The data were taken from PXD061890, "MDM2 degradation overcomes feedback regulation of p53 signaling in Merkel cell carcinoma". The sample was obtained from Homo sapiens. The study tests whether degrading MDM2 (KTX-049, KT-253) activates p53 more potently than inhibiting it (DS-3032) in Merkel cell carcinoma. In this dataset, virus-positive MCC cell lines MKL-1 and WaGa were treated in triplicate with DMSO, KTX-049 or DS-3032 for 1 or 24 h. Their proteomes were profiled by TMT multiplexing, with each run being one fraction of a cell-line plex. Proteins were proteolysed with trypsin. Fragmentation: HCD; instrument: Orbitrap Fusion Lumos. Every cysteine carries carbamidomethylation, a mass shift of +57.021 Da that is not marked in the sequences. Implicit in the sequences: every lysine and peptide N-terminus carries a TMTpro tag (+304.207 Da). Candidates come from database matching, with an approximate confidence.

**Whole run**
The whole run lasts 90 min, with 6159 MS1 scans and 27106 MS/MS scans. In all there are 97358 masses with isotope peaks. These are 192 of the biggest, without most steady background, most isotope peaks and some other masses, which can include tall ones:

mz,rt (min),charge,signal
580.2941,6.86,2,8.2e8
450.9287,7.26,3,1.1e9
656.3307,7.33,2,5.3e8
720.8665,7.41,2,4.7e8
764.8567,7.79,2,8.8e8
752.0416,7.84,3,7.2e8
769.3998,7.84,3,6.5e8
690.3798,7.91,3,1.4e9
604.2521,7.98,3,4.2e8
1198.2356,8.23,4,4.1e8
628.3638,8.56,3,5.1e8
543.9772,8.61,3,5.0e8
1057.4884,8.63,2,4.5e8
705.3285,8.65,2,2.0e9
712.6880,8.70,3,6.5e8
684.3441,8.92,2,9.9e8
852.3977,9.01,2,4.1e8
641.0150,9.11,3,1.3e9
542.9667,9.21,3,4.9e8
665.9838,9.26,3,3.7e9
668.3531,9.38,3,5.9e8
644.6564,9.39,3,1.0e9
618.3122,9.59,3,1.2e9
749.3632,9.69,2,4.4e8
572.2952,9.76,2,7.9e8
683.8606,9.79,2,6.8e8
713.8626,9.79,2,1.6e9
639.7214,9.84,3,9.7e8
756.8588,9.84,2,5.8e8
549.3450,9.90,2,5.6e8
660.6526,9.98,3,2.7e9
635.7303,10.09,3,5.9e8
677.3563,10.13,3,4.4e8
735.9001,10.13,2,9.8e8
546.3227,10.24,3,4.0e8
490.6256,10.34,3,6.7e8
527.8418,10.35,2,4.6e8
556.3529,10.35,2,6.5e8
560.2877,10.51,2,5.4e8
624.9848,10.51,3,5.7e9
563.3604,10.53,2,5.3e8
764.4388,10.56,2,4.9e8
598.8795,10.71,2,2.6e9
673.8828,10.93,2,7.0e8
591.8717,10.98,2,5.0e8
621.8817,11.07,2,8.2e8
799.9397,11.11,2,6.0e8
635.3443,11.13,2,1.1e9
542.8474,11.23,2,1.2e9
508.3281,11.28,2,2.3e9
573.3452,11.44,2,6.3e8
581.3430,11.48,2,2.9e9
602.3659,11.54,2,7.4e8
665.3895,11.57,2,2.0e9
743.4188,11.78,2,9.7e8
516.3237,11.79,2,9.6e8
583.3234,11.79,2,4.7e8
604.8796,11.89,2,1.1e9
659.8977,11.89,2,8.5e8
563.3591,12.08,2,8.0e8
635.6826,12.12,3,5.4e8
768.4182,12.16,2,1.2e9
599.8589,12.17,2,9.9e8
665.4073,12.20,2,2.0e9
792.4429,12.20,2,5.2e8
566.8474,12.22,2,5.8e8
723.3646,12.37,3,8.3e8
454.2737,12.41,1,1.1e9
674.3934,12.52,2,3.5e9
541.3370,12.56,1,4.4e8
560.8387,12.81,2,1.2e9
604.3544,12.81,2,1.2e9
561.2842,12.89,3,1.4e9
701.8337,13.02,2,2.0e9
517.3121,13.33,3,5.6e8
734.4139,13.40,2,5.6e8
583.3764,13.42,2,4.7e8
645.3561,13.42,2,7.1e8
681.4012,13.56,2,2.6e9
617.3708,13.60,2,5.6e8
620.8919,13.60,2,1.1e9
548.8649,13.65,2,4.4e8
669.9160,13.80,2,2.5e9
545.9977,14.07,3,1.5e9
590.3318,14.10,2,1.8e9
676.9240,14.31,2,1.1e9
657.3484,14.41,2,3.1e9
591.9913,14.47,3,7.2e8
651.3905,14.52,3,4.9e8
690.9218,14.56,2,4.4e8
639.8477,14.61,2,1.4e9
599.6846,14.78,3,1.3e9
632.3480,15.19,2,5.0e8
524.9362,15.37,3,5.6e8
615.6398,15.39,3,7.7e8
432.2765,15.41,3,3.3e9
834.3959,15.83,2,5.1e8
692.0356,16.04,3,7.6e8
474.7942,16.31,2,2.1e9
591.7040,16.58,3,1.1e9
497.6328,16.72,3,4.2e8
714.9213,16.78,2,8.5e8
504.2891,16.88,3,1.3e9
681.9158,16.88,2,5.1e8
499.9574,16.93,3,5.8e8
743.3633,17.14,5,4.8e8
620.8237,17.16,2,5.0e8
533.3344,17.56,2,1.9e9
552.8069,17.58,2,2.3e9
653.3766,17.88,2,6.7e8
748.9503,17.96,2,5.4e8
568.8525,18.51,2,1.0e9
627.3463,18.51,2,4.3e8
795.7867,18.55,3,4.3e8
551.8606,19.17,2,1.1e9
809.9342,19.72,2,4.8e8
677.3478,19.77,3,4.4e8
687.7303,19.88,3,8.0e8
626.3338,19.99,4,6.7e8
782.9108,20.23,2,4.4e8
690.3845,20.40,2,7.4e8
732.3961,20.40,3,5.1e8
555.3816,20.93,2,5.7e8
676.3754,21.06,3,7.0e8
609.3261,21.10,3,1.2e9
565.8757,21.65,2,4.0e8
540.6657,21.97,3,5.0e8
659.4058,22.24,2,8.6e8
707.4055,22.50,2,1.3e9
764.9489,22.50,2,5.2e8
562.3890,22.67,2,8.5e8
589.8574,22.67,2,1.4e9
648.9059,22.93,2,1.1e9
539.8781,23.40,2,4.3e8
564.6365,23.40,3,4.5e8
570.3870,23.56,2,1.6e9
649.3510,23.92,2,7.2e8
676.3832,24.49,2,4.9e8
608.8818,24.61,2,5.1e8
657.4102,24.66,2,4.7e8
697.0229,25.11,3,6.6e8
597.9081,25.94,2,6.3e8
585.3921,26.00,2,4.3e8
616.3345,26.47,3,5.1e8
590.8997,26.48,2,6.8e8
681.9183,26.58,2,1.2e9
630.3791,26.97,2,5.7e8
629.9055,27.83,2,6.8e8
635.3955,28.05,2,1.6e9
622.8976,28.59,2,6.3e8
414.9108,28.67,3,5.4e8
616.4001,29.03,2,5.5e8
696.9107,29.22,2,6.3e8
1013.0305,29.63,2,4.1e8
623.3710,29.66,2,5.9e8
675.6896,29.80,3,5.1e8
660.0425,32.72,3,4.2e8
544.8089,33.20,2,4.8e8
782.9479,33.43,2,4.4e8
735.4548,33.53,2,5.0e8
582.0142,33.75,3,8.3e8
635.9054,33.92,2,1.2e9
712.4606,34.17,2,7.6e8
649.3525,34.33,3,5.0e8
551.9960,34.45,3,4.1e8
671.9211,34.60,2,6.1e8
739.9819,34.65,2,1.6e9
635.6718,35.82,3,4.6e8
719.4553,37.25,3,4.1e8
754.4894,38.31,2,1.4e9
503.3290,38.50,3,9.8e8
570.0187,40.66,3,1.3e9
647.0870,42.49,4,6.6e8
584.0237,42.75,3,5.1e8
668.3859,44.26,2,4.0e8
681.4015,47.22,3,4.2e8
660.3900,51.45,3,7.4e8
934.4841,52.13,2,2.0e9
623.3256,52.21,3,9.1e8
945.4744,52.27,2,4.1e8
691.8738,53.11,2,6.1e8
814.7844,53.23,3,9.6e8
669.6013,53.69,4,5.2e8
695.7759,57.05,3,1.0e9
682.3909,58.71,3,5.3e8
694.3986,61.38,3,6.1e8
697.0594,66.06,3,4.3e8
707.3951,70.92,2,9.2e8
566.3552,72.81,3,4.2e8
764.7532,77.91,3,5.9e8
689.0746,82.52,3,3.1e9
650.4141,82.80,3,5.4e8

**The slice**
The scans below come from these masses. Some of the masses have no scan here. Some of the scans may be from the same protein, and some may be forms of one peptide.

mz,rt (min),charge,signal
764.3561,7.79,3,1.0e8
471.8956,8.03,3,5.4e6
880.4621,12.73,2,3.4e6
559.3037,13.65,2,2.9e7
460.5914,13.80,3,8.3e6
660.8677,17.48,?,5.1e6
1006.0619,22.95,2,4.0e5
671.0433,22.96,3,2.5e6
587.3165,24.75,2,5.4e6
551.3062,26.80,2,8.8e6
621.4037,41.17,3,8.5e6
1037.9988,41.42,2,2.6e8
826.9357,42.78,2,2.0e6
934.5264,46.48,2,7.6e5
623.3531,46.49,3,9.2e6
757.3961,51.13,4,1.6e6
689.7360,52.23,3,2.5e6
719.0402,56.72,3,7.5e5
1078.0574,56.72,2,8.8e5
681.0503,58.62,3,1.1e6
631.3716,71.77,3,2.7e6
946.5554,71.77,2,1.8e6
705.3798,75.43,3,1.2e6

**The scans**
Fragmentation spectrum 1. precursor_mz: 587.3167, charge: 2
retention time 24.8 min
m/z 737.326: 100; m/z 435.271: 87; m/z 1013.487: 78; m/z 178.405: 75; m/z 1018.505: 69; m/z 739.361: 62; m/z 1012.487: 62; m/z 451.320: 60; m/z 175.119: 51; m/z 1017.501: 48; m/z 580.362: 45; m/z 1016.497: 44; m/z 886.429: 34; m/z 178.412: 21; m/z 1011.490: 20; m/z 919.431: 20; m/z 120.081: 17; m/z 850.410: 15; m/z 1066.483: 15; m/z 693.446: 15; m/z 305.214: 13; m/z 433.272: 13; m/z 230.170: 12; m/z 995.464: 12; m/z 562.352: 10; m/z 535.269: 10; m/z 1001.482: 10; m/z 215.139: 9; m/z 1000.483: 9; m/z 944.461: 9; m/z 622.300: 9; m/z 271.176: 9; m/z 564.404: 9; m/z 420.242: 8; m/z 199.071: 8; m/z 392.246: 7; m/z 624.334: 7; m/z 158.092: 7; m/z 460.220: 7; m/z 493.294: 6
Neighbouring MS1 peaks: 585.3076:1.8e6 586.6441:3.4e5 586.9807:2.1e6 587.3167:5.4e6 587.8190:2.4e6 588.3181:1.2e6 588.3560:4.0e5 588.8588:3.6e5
Peptide call: STMDFIR
Estimated probability: 99%
Source protein: A-kinase anchor protein 17A (AKAP17A, Q02040)
Ion assignments: 120.081 is immonium F, 158.092 is y1-NH3, 175.119 is y1, 271.176 is y2-NH3, 305.214 is cleaved tag, 392.246 is b1, 435.271 is y3, 493.294 is b2, 624.334 is b3, 739.361 is b4, 886.429 is b5

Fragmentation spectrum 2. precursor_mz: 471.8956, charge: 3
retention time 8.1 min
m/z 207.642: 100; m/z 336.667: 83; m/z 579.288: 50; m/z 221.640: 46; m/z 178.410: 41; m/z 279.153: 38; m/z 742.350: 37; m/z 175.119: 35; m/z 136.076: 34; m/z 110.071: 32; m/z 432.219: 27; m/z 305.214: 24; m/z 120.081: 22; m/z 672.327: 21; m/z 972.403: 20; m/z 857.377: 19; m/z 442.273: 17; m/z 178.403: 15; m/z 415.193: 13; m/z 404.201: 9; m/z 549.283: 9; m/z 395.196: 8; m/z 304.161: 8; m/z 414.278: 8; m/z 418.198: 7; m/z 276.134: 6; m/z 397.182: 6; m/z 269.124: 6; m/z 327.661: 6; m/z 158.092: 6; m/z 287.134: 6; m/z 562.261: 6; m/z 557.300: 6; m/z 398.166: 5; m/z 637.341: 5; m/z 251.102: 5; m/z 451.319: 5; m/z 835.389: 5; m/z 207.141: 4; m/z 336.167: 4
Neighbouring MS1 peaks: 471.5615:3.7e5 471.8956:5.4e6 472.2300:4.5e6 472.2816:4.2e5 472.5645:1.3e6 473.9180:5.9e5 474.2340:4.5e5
Peptide call: HDDYFQER
Estimated probability: 99%
Source protein: Cleavage and polyadenylation specificity factor subunit 7 (CPSF7, Q8N684)
Ion assignments: 110.071 is immonium H, 120.081 is immonium F, 136.076 is immonium Y, 158.092 is y1-NH3, 175.119 is y1, 221.640 is b1++, 276.134 is internal FQ, 279.153 is b2++, 287.134 is y2-NH3, 304.161 is y2, 305.214 is cleaved tag, 327.661 is b3-H2O++, 336.667 is b3++, 414.278 is a1, 415.193 is y3-NH3, 418.198 is b4++, 432.219 is y3, 442.273 is b1, 557.300 is b2, 562.261 is y4-NH3, 579.288 is y4, 672.327 is b3, 742.350 is y5, 835.389 is b4, 857.377 is y6, 972.403 is y7

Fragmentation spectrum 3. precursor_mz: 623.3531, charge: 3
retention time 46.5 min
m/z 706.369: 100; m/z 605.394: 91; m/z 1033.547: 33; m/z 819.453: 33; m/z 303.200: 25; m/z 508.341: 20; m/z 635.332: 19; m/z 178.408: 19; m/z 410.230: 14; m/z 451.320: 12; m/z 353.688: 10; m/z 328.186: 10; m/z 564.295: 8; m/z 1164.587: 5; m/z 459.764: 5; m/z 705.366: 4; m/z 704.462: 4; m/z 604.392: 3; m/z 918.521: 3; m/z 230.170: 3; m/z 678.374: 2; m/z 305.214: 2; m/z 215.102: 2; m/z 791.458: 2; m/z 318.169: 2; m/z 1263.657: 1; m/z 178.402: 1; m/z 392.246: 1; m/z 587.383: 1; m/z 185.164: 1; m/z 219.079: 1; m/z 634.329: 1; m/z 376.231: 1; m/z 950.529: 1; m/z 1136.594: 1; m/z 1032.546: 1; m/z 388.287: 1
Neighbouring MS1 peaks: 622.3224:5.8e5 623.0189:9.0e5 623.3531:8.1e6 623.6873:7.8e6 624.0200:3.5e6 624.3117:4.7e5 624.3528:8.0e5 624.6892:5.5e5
Peptide call: SGDAAIVDMVPGK
Estimated probability: 99%
Source protein: Elongation factor 1-alpha 1 (EEF1A1, P68104) (or a close relative)
Ion assignments: 215.102 is internal VD, 303.200 is y3++, 305.214 is cleaved tag, 328.186 is internal IVD, 392.246 is b1, 451.320 is y1, 508.341 is y2, 564.295 is b3, 587.383 is y3-H2O, 605.394 is y3, 635.332 is b4, 678.374 is a5, 704.462 is y4, 706.369 is b5, 791.458 is a6, 819.453 is b6, 918.521 is b7, 950.529 is y6, 1033.547 is b8, 1136.594 is a9, 1164.587 is b9, 1263.657 is b10

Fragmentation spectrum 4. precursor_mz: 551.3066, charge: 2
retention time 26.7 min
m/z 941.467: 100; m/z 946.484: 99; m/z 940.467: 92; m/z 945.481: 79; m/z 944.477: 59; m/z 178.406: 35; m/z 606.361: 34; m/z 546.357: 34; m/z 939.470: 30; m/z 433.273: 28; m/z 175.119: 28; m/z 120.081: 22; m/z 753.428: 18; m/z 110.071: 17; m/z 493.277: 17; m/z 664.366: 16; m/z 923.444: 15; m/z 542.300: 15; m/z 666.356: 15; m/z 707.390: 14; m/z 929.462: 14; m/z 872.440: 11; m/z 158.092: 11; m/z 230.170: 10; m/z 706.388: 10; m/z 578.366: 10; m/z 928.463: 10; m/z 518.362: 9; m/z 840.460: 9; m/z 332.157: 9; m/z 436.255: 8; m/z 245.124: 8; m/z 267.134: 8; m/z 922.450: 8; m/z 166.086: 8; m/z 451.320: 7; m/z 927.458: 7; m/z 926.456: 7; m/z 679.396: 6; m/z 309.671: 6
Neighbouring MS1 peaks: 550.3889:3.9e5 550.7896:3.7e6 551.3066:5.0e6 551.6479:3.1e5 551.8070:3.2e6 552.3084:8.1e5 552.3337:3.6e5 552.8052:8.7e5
Peptide call: MGIFSSR
Estimated probability: 99%
Source protein: Dolichyl-phosphate beta-glucosyltransferase (ALG5, Q9Y673)
Ion assignments: 120.081 is immonium F, 158.092 is y1-NH3, 175.119 is y1, 245.124 is y2-NH3, 332.157 is y3-NH3, 436.255 is b1, 493.277 is b2, 542.300 is prec-H2O++, 578.366 is a3, 606.361 is b3, 666.356 is y6, 753.428 is b4, 840.460 is b5

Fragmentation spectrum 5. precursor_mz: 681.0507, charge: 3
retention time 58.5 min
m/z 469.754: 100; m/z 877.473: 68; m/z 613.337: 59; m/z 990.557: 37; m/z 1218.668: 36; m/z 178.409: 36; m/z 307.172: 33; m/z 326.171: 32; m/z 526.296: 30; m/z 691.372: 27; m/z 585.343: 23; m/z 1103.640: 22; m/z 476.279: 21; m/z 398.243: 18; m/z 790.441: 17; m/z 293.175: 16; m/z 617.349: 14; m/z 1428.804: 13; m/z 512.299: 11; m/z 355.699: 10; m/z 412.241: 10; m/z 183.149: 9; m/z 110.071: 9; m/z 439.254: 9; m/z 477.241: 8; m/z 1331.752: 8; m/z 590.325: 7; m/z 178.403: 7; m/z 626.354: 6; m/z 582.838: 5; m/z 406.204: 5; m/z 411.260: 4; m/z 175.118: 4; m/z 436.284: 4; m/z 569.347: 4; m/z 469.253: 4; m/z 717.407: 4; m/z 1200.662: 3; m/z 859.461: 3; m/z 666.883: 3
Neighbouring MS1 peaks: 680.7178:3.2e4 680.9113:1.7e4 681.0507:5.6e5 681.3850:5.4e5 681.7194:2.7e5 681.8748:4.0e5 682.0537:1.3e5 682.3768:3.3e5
Peptide call: GGGHPLDLLSVTLASGSR
Estimated probability: 99%
Source protein: Sphingosine kinase 2 (SPHK2, Q9NRA0)
Ion assignments: 110.071 is immonium H, 175.118 is y1, 307.172 is b4++, 326.171 is internal PLD, 355.699 is b5++, 406.204 is y4, 412.241 is b6++, 439.254 is internal PLDL, 469.754 is b7++, 476.279 is b3, 477.241 is y5, 526.296 is b8++, 582.838 is b9++, 585.343 is a4, 590.325 is y6, 613.337 is b4, 617.349 is b10-H2O++, 626.354 is b10++, 666.883 is b11-H2O++, 691.372 is y7, 717.407 is b12-H2O++, 790.441 is y8, 859.461 is y9-H2O, 877.473 is y9, 990.557 is y10, 1103.640 is y11, 1200.662 is y12-H2O, 1218.668 is y12, 1331.752 is y13, 1428.804 is y14

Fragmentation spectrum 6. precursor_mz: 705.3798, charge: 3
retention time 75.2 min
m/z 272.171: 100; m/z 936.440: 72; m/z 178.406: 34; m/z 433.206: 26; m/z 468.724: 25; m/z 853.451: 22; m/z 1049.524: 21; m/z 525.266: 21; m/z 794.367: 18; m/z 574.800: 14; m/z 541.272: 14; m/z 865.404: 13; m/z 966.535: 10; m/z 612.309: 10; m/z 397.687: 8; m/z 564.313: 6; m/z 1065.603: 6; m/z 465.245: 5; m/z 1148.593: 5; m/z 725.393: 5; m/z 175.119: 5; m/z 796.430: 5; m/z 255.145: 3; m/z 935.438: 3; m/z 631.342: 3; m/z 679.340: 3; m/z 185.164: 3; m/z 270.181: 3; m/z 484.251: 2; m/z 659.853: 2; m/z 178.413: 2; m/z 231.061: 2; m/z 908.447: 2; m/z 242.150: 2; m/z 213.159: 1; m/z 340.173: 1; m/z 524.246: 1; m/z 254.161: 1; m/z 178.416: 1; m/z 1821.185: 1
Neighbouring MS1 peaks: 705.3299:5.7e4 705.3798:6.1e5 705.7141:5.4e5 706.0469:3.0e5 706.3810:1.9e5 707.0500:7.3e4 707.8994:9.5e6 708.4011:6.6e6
Peptide call: CVDDAAIVLGALAGPDPR
Estimated probability: 99%
Source protein: Glutamyl-tRNA(Gln) amidotransferase subunit A, mitochondrial (QRSL1, Q9H0R6)
Ion assignments: 175.119 is y1, 185.164 is internal IV-CO, 213.159 is internal IV, 231.061 is internal DD, 242.150 is internal LGA, 254.161 is y2-H2O, 255.145 is y2-NH3, 270.181 is internal VLG, 272.171 is y2, 465.245 is b1, 484.251 is y4, 524.246 is y5-NH3, 541.272 is y5, 564.313 is b2, 612.309 is y6, 679.340 is b3, 725.393 is y7, 794.367 is b4, 796.430 is y8, 853.451 is y9, 865.404 is b5, 908.447 is a6, 936.440 is b6, 966.535 is y10, 1049.524 is b7, 1065.603 is y11, 1148.593 is b8

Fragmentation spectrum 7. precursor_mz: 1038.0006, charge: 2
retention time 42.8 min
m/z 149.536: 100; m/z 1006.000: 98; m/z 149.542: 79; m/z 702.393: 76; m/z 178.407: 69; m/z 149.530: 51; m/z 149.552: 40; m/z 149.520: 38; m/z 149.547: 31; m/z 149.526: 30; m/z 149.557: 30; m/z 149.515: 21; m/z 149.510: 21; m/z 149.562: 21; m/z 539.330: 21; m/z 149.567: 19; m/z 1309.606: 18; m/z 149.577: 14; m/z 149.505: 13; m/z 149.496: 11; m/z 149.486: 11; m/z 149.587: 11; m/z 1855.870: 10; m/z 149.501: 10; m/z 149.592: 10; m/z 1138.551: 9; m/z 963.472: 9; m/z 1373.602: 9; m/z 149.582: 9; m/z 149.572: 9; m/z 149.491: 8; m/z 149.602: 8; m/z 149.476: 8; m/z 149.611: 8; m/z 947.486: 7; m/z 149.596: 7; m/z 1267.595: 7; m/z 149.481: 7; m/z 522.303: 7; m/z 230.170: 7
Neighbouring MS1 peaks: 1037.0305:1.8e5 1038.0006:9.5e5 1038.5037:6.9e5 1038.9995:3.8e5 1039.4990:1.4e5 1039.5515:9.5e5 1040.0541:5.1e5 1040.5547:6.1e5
Peptide call: PM[Oxidation]CVESFSDYPPLGR
Estimated probability: 80%
Source protein: Elongation factor 1-alpha 1 (EEF1A1, P68104) (or a close relative), if the peptide is right
Ion assignments: 522.303 is y5-NH3, 539.330 is y5, 702.393 is y6, 1006.000 is prec-CH4SO++, 1138.551 is y10, 1267.595 is y11, 1309.606 is b9-CH4SO, 1373.602 is b9

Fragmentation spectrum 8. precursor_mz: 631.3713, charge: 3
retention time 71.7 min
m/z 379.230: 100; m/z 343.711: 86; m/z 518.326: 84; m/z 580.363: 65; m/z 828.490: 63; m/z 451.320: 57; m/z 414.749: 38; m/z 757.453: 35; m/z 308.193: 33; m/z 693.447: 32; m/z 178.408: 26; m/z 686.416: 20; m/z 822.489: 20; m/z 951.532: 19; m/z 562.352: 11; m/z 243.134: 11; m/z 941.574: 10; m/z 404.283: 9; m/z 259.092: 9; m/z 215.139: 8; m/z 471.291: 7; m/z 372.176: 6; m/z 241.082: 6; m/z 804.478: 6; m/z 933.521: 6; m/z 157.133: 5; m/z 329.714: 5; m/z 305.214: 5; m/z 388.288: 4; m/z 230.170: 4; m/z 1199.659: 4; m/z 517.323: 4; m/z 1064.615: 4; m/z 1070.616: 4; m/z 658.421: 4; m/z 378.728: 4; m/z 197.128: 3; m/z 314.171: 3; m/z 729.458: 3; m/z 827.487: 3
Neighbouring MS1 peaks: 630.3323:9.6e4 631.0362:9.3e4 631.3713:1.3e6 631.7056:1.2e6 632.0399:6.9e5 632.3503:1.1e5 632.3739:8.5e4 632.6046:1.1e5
Peptide call: VNPAAALEELEK
Estimated probability: 99%
Source protein: U3 small nucleolar RNA-associated protein 14 homolog A (UTP14A, Q9BVJ6)
Ion assignments: 215.139 is internal LE-CO, 241.082 is internal EE-H2O, 243.134 is internal LE, 259.092 is internal EE, 305.214 is cleaved tag, 314.171 is internal ALE, 372.176 is internal LEE, 404.283 is b1, 451.320 is y1, 518.326 is b2, 562.352 is y2-H2O, 580.363 is y2, 658.421 is a4, 686.416 is b4, 693.447 is y3, 729.458 is a5, 757.453 is b5, 804.478 is y4-H2O, 822.489 is y4, 828.490 is b6, 933.521 is y5-H2O, 941.574 is b7, 951.532 is y5, 1064.615 is y6, 1070.616 is b8, 1199.659 is b9

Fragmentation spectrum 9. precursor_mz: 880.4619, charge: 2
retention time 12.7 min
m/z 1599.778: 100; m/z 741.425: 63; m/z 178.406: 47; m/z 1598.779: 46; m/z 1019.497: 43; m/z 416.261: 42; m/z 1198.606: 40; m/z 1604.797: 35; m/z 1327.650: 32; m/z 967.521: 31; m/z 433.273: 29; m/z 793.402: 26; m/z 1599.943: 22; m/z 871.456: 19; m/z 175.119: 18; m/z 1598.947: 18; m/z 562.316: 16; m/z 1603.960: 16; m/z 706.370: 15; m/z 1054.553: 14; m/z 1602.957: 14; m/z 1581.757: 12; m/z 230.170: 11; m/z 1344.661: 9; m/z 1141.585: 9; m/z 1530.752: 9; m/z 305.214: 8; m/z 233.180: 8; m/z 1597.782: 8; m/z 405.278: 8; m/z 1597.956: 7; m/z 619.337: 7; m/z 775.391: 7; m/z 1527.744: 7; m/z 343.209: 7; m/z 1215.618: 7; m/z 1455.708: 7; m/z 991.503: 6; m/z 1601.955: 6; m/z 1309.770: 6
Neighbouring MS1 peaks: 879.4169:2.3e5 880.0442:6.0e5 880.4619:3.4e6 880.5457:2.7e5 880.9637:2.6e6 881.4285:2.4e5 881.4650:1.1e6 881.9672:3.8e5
Peptide call: QEGSSPEPVEGLAR
Estimated probability: 99%
Source protein: Bcl-2-binding component 3, isoforms 1/2 (BBC3, Q9BXH1)
Ion assignments: 175.119 is y1, 305.214 is cleaved tag, 405.278 is a1, 416.261 is y4, 433.273 is b1, 562.316 is b2, 619.337 is b3, 706.370 is b4, 741.425 is y7, 775.391 is b5-H2O, 793.402 is b5, 871.456 is prec-H2O++, 967.521 is y9, 991.503 is a7, 1019.497 is b7, 1054.553 is y10, 1141.585 is y11, 1198.606 is y12, 1215.618 is b9, 1327.650 is y13, 1344.661 is b10

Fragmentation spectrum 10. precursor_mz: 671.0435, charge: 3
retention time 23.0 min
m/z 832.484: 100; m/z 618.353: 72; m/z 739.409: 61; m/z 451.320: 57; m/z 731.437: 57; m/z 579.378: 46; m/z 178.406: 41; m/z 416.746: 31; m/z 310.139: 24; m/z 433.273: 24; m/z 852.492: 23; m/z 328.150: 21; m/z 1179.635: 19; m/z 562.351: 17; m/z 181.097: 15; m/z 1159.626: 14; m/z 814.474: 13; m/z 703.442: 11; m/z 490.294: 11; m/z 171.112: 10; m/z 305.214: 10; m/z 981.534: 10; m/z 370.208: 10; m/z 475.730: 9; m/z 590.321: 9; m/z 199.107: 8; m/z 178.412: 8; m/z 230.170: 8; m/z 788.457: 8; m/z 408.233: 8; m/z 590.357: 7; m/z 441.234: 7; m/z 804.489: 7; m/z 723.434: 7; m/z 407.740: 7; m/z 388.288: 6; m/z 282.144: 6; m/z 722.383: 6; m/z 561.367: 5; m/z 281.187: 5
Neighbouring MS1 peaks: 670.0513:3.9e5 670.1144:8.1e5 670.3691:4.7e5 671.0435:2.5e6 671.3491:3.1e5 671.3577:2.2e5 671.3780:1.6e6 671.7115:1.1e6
Peptide call: QGQITPTELCQK
Estimated probability: 99%
Source protein: Glutamyl-tRNA(Gln) amidotransferase subunit A, mitochondrial (QRSL1, Q9H0R6)
Ion assignments: 171.112 is internal TP-CO, 181.097 is internal TP-H2O, 199.107 is internal TP, 305.214 is cleaved tag, 310.139 is internal PTE-H2O, 328.150 is internal PTE, 370.208 is y3++, 433.273 is b1, 441.234 is internal PTEL, 451.320 is y1, 490.294 is b2, 561.367 is y2-H2O, 562.351 is y2-NH3, 579.378 is y2, 590.321 is y7++, 590.357 is a3, 618.353 is b3, 703.442 is a4, 722.383 is y3-NH3, 731.437 is b4, 739.409 is y3, 804.489 is a5, 814.474 is b5-H2O, 832.484 is b5, 852.492 is y4, 981.534 is y5, 1159.626 is b8, 1179.635 is y7

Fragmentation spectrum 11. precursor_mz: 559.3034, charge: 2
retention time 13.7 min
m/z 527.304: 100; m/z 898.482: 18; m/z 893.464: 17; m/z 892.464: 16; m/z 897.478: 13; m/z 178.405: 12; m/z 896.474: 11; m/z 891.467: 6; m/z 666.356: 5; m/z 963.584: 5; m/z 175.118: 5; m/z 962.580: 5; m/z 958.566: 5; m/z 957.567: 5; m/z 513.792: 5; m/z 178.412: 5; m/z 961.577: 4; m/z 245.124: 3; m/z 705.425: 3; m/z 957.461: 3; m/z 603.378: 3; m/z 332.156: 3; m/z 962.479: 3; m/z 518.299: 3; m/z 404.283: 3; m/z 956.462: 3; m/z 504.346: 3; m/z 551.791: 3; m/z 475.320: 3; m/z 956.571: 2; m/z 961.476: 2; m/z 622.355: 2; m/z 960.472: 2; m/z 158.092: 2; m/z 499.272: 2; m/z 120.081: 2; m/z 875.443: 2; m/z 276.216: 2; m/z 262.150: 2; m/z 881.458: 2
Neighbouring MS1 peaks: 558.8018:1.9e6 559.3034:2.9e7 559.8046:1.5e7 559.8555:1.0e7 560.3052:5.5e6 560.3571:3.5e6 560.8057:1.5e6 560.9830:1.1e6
Against scan 4, the neutral mass is about 15.99 Da heavier. Shared peaks include that scan's y1 and y6. Shifted by that mass: scan 4's b3 to 622.355.
Peptide call: M[Oxidation]GIFSSR
Estimated probability: 90%
Source protein: Dolichyl-phosphate beta-glucosyltransferase (ALG5, Q9Y673)
Ion assignments: 120.081 is immonium F, 158.092 is y1-NH3, 175.118 is y1, 245.124 is y2-NH3, 262.150 is y2, 332.156 is y3-NH3, 527.304 is prec-CH4SO++, 622.355 is b3, 666.356 is y6, 705.425 is b4-CH4SO

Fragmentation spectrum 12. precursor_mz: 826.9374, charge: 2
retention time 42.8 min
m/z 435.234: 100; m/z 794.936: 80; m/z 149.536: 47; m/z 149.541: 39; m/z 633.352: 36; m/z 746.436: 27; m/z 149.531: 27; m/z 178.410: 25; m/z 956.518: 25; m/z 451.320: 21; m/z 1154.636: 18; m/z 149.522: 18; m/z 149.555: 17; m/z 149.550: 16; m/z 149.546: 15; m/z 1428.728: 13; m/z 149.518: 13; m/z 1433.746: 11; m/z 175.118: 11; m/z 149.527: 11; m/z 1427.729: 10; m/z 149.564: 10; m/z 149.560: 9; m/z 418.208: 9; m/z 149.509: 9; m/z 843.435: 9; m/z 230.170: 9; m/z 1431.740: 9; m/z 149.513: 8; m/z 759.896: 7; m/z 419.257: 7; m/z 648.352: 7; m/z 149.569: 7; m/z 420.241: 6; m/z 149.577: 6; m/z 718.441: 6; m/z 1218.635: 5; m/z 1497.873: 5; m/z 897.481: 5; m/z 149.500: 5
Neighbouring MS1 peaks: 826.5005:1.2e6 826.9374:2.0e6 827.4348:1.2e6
Peptide call: NVDIPM[Oxidation]LDPYR
Estimated probability: 99%
Source protein: A-kinase anchor protein 17A (AKAP17A, Q02040)
Ion assignments: 175.118 is y1, 418.208 is y3-NH3, 419.257 is b1, 435.234 is y3, 633.352 is b3, 718.441 is a4, 746.436 is b4, 794.936 is prec-CH4SO++, 843.435 is y7-CH4SO, 956.518 is y8-CH4SO, 1154.636 is b8-CH4SO, 1218.635 is b8

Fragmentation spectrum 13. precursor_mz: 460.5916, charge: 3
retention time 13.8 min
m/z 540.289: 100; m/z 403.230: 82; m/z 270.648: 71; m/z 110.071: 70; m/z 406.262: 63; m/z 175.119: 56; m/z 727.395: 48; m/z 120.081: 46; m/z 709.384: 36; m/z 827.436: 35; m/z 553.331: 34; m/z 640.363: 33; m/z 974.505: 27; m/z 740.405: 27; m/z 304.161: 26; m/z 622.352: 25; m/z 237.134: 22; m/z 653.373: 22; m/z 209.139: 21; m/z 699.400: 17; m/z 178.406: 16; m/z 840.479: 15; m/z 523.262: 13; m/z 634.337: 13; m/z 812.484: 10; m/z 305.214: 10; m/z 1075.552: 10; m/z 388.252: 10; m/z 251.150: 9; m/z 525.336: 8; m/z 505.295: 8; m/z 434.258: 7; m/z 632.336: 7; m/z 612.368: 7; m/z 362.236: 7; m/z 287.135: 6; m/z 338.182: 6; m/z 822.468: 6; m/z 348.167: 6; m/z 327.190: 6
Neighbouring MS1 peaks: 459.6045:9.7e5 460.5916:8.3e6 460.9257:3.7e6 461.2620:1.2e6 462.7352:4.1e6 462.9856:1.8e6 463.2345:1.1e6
Peptide call: TFSSLHVER
Estimated probability: 99%
Source protein: Dolichyl-phosphate beta-glucosyltransferase (ALG5, Q9Y673)
Ion assignments: 110.071 is immonium H, 120.081 is immonium F, 175.119 is y1, 209.139 is internal HV-CO, 237.134 is internal HV, 251.150 is internal LH, 270.648 is y4++, 287.135 is y2-NH3, 304.161 is y2, 305.214 is cleaved tag, 327.190 is y5++, 338.182 is internal SLH, 403.230 is y3, 406.262 is b1, 523.262 is y4-NH3, 525.336 is a2, 540.289 is y4, 553.331 is b2, 612.368 is a3, 622.352 is b3-H2O, 640.363 is b3, 653.373 is y5, 699.400 is a4, 709.384 is b4-H2O, 727.395 is b4, 740.405 is y6, 812.484 is a5, 822.468 is b5-H2O, 827.436 is y7, 840.479 is b5, 974.505 is y8

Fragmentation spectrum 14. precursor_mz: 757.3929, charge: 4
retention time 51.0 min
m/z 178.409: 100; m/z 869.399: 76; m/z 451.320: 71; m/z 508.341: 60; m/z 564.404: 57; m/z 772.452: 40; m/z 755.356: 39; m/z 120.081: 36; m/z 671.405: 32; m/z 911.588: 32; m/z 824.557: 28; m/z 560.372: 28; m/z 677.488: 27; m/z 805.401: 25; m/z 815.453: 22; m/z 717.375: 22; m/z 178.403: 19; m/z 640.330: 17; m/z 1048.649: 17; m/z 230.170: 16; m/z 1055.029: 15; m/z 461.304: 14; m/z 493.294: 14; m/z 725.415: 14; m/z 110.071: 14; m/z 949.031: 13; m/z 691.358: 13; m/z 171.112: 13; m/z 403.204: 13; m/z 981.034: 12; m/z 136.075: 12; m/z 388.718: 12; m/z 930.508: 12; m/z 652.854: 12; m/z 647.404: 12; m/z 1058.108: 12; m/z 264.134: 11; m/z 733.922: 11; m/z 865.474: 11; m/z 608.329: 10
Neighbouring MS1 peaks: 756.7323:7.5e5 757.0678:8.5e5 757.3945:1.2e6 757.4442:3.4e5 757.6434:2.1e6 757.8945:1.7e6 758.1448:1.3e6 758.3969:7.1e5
Peptide call: STM[Oxidation]DNPTTTQYASLM[Oxidation]HSFILK
Estimated probability: 99%
Source protein: Dynein light chain roadblock-type 1 (DYNLRB1, Q9NP97)
Ion assignments: 110.071 is immonium H, 120.081 is immonium F, 136.075 is immonium Y, 451.320 is y1, 493.294 is b2, 564.404 is y2, 640.330 is b3, 677.488 is y3, 691.358 is b4-CH4SO, 725.415 is y10-NH3++, 733.922 is y10++, 755.356 is b4, 805.401 is b5-CH4SO, 815.453 is y11++, 824.557 is y4, 869.399 is b5, 911.588 is y5, 1048.649 is y6

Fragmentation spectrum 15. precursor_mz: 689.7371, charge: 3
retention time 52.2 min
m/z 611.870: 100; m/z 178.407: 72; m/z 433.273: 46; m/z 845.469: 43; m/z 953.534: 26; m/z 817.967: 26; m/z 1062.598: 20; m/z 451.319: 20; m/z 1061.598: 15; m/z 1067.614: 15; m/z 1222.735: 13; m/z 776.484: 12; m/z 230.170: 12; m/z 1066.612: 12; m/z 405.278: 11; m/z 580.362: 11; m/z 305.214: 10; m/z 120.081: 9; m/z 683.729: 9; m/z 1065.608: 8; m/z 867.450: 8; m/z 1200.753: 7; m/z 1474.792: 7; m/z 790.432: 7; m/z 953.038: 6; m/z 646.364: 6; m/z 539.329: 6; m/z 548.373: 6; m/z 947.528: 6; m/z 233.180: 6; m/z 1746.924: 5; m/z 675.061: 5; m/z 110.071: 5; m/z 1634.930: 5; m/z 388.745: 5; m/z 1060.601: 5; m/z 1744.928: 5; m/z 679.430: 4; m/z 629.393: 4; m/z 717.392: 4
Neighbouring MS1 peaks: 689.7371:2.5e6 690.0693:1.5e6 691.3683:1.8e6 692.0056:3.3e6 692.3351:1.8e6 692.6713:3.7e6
Peptide call: QPVTDPLLTPVEK with a sodium ion in place of a proton (+21.982 Da) (unlocalised)
Estimated probability: 90%
Source protein: U3 small nucleolar RNA-associated protein 14 homolog A (UTP14A, Q9BVJ6)
Ion assignments: 305.214 is cleaved tag, 388.745 is y4++, 405.278 is a1, 433.273 is b1, 451.319 is y1, 580.362 is y2, 629.393 is b3, 679.430 is y3, 683.729 is prec-H2O+++, 776.484 is y4, 817.967 is y12++, 867.450 is b5, 1200.753 is y8, 1634.930 is y12

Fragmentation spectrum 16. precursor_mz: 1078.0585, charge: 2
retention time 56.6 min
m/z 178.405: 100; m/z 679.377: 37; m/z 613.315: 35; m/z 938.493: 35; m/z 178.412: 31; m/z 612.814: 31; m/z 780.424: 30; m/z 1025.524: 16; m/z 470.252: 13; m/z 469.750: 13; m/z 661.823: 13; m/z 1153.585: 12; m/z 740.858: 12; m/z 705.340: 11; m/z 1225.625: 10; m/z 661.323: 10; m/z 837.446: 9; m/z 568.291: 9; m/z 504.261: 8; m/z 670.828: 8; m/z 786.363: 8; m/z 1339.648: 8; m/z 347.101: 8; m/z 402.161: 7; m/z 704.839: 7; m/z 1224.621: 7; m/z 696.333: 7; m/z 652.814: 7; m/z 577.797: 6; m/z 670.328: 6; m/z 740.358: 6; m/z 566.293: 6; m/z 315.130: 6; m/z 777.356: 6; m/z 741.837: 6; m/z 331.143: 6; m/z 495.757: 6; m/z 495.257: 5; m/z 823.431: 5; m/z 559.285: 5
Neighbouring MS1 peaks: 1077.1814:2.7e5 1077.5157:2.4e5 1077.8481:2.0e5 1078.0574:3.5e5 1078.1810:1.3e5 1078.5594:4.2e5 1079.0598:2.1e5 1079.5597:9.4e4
Peptide call: NM[Oxidation]ITGTSQADCAVLIVAA
Estimated probability: 99%
Source protein: Elongation factor 1-alpha 1 (EEF1A1, P68104) (or a close relative)
Ion assignments: 315.130 is internal QAD, 331.143 is internal CAV, 347.101 is internal ADC, 402.161 is internal SQAD, 566.293 is b2, 679.377 is b3, 780.424 is b4, 837.446 is b5, 938.493 is b6, 1025.524 is b7, 1153.585 is b8, 1224.621 is b9, 1225.625 is b9 M+1, 1339.648 is b10

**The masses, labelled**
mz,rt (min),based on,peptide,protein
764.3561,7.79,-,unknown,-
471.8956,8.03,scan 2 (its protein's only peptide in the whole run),HDDYFQER,CPSF7 (rests on one peptide)
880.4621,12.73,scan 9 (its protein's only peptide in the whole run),QEGSSPEPVEGLAR,BBC3 (rests on one peptide)
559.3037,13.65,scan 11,M[Oxidation]GIFSSR,ALG5
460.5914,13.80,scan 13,TFSSLHVER,ALG5
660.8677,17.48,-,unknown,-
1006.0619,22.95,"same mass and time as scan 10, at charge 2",QGQITPTELCQK,QRSL1
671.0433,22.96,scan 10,QGQITPTELCQK,QRSL1
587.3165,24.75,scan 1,STMDFIR,AKAP17A
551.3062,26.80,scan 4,MGIFSSR,ALG5
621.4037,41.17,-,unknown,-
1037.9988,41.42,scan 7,PM[Oxidation]CVESFSDYPPLGR (uncertain),"EEF1A1 (or a close relative), if the peptide is right"
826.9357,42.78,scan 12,NVDIPM[Oxidation]LDPYR,AKAP17A
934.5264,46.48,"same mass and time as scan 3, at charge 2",SGDAAIVDMVPGK,EEF1A1 (or a close relative)
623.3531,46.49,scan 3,SGDAAIVDMVPGK,EEF1A1 (or a close relative)
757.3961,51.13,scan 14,STM[Oxidation]DNPTTTQYASLM[Oxidation]HSFILK,DYNLRB1
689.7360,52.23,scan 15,QPVTDPLLTPVEK + a sodium ion in place of a proton (+21.982 Da) (site open),UTP14A
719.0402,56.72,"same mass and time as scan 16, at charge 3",NM[Oxidation]ITGTSQADCAVLIVAA,EEF1A1 (or a close relative)
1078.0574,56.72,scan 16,NM[Oxidation]ITGTSQADCAVLIVAA,EEF1A1 (or a close relative)
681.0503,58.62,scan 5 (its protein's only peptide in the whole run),GGGHPLDLLSVTLASGSR,SPHK2 (rests on one peptide)
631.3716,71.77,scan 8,VNPAAALEELEK,UTP14A
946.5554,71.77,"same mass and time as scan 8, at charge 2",VNPAAALEELEK,UTP14A
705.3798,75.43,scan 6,CVDDAAIVLGALAGPDPR,QRSL1

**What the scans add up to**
- Scans 1 and 12: 2 peptides of A-kinase anchor protein 17A (AKAP17A, Q02040). These scans cover residues 72-78 and 186-196 of its 695 residues.
- Scans 3 and 16: 2 peptides of Elongation factor 1-alpha 1 (EEF1A1, P68104). These scans cover residues 101-118 and 396-408 of its 462 residues. Each could also come from a close relative. Scan 7 may belong here too.
- Scans 4, 11 and 13: 2 peptides of Dolichyl-phosphate beta-glucosyltransferase (ALG5, Q9Y673). These scans cover residues 149-155 and 249-257 of its 324 residues.
- Scans 6 and 10: 2 peptides of Glutamyl-tRNA(Gln) amidotransferase subunit A, mitochondrial (QRSL1, Q9H0R6). These scans cover residues 15-26 and 236-253 of its 528 residues.
- Scans 8 and 15: 2 peptides of U3 small nucleolar RNA-associated protein 14 homolog A (UTP14A, Q9BVJ6). These scans cover residues 197-209 and 274-285 of its 771 residues.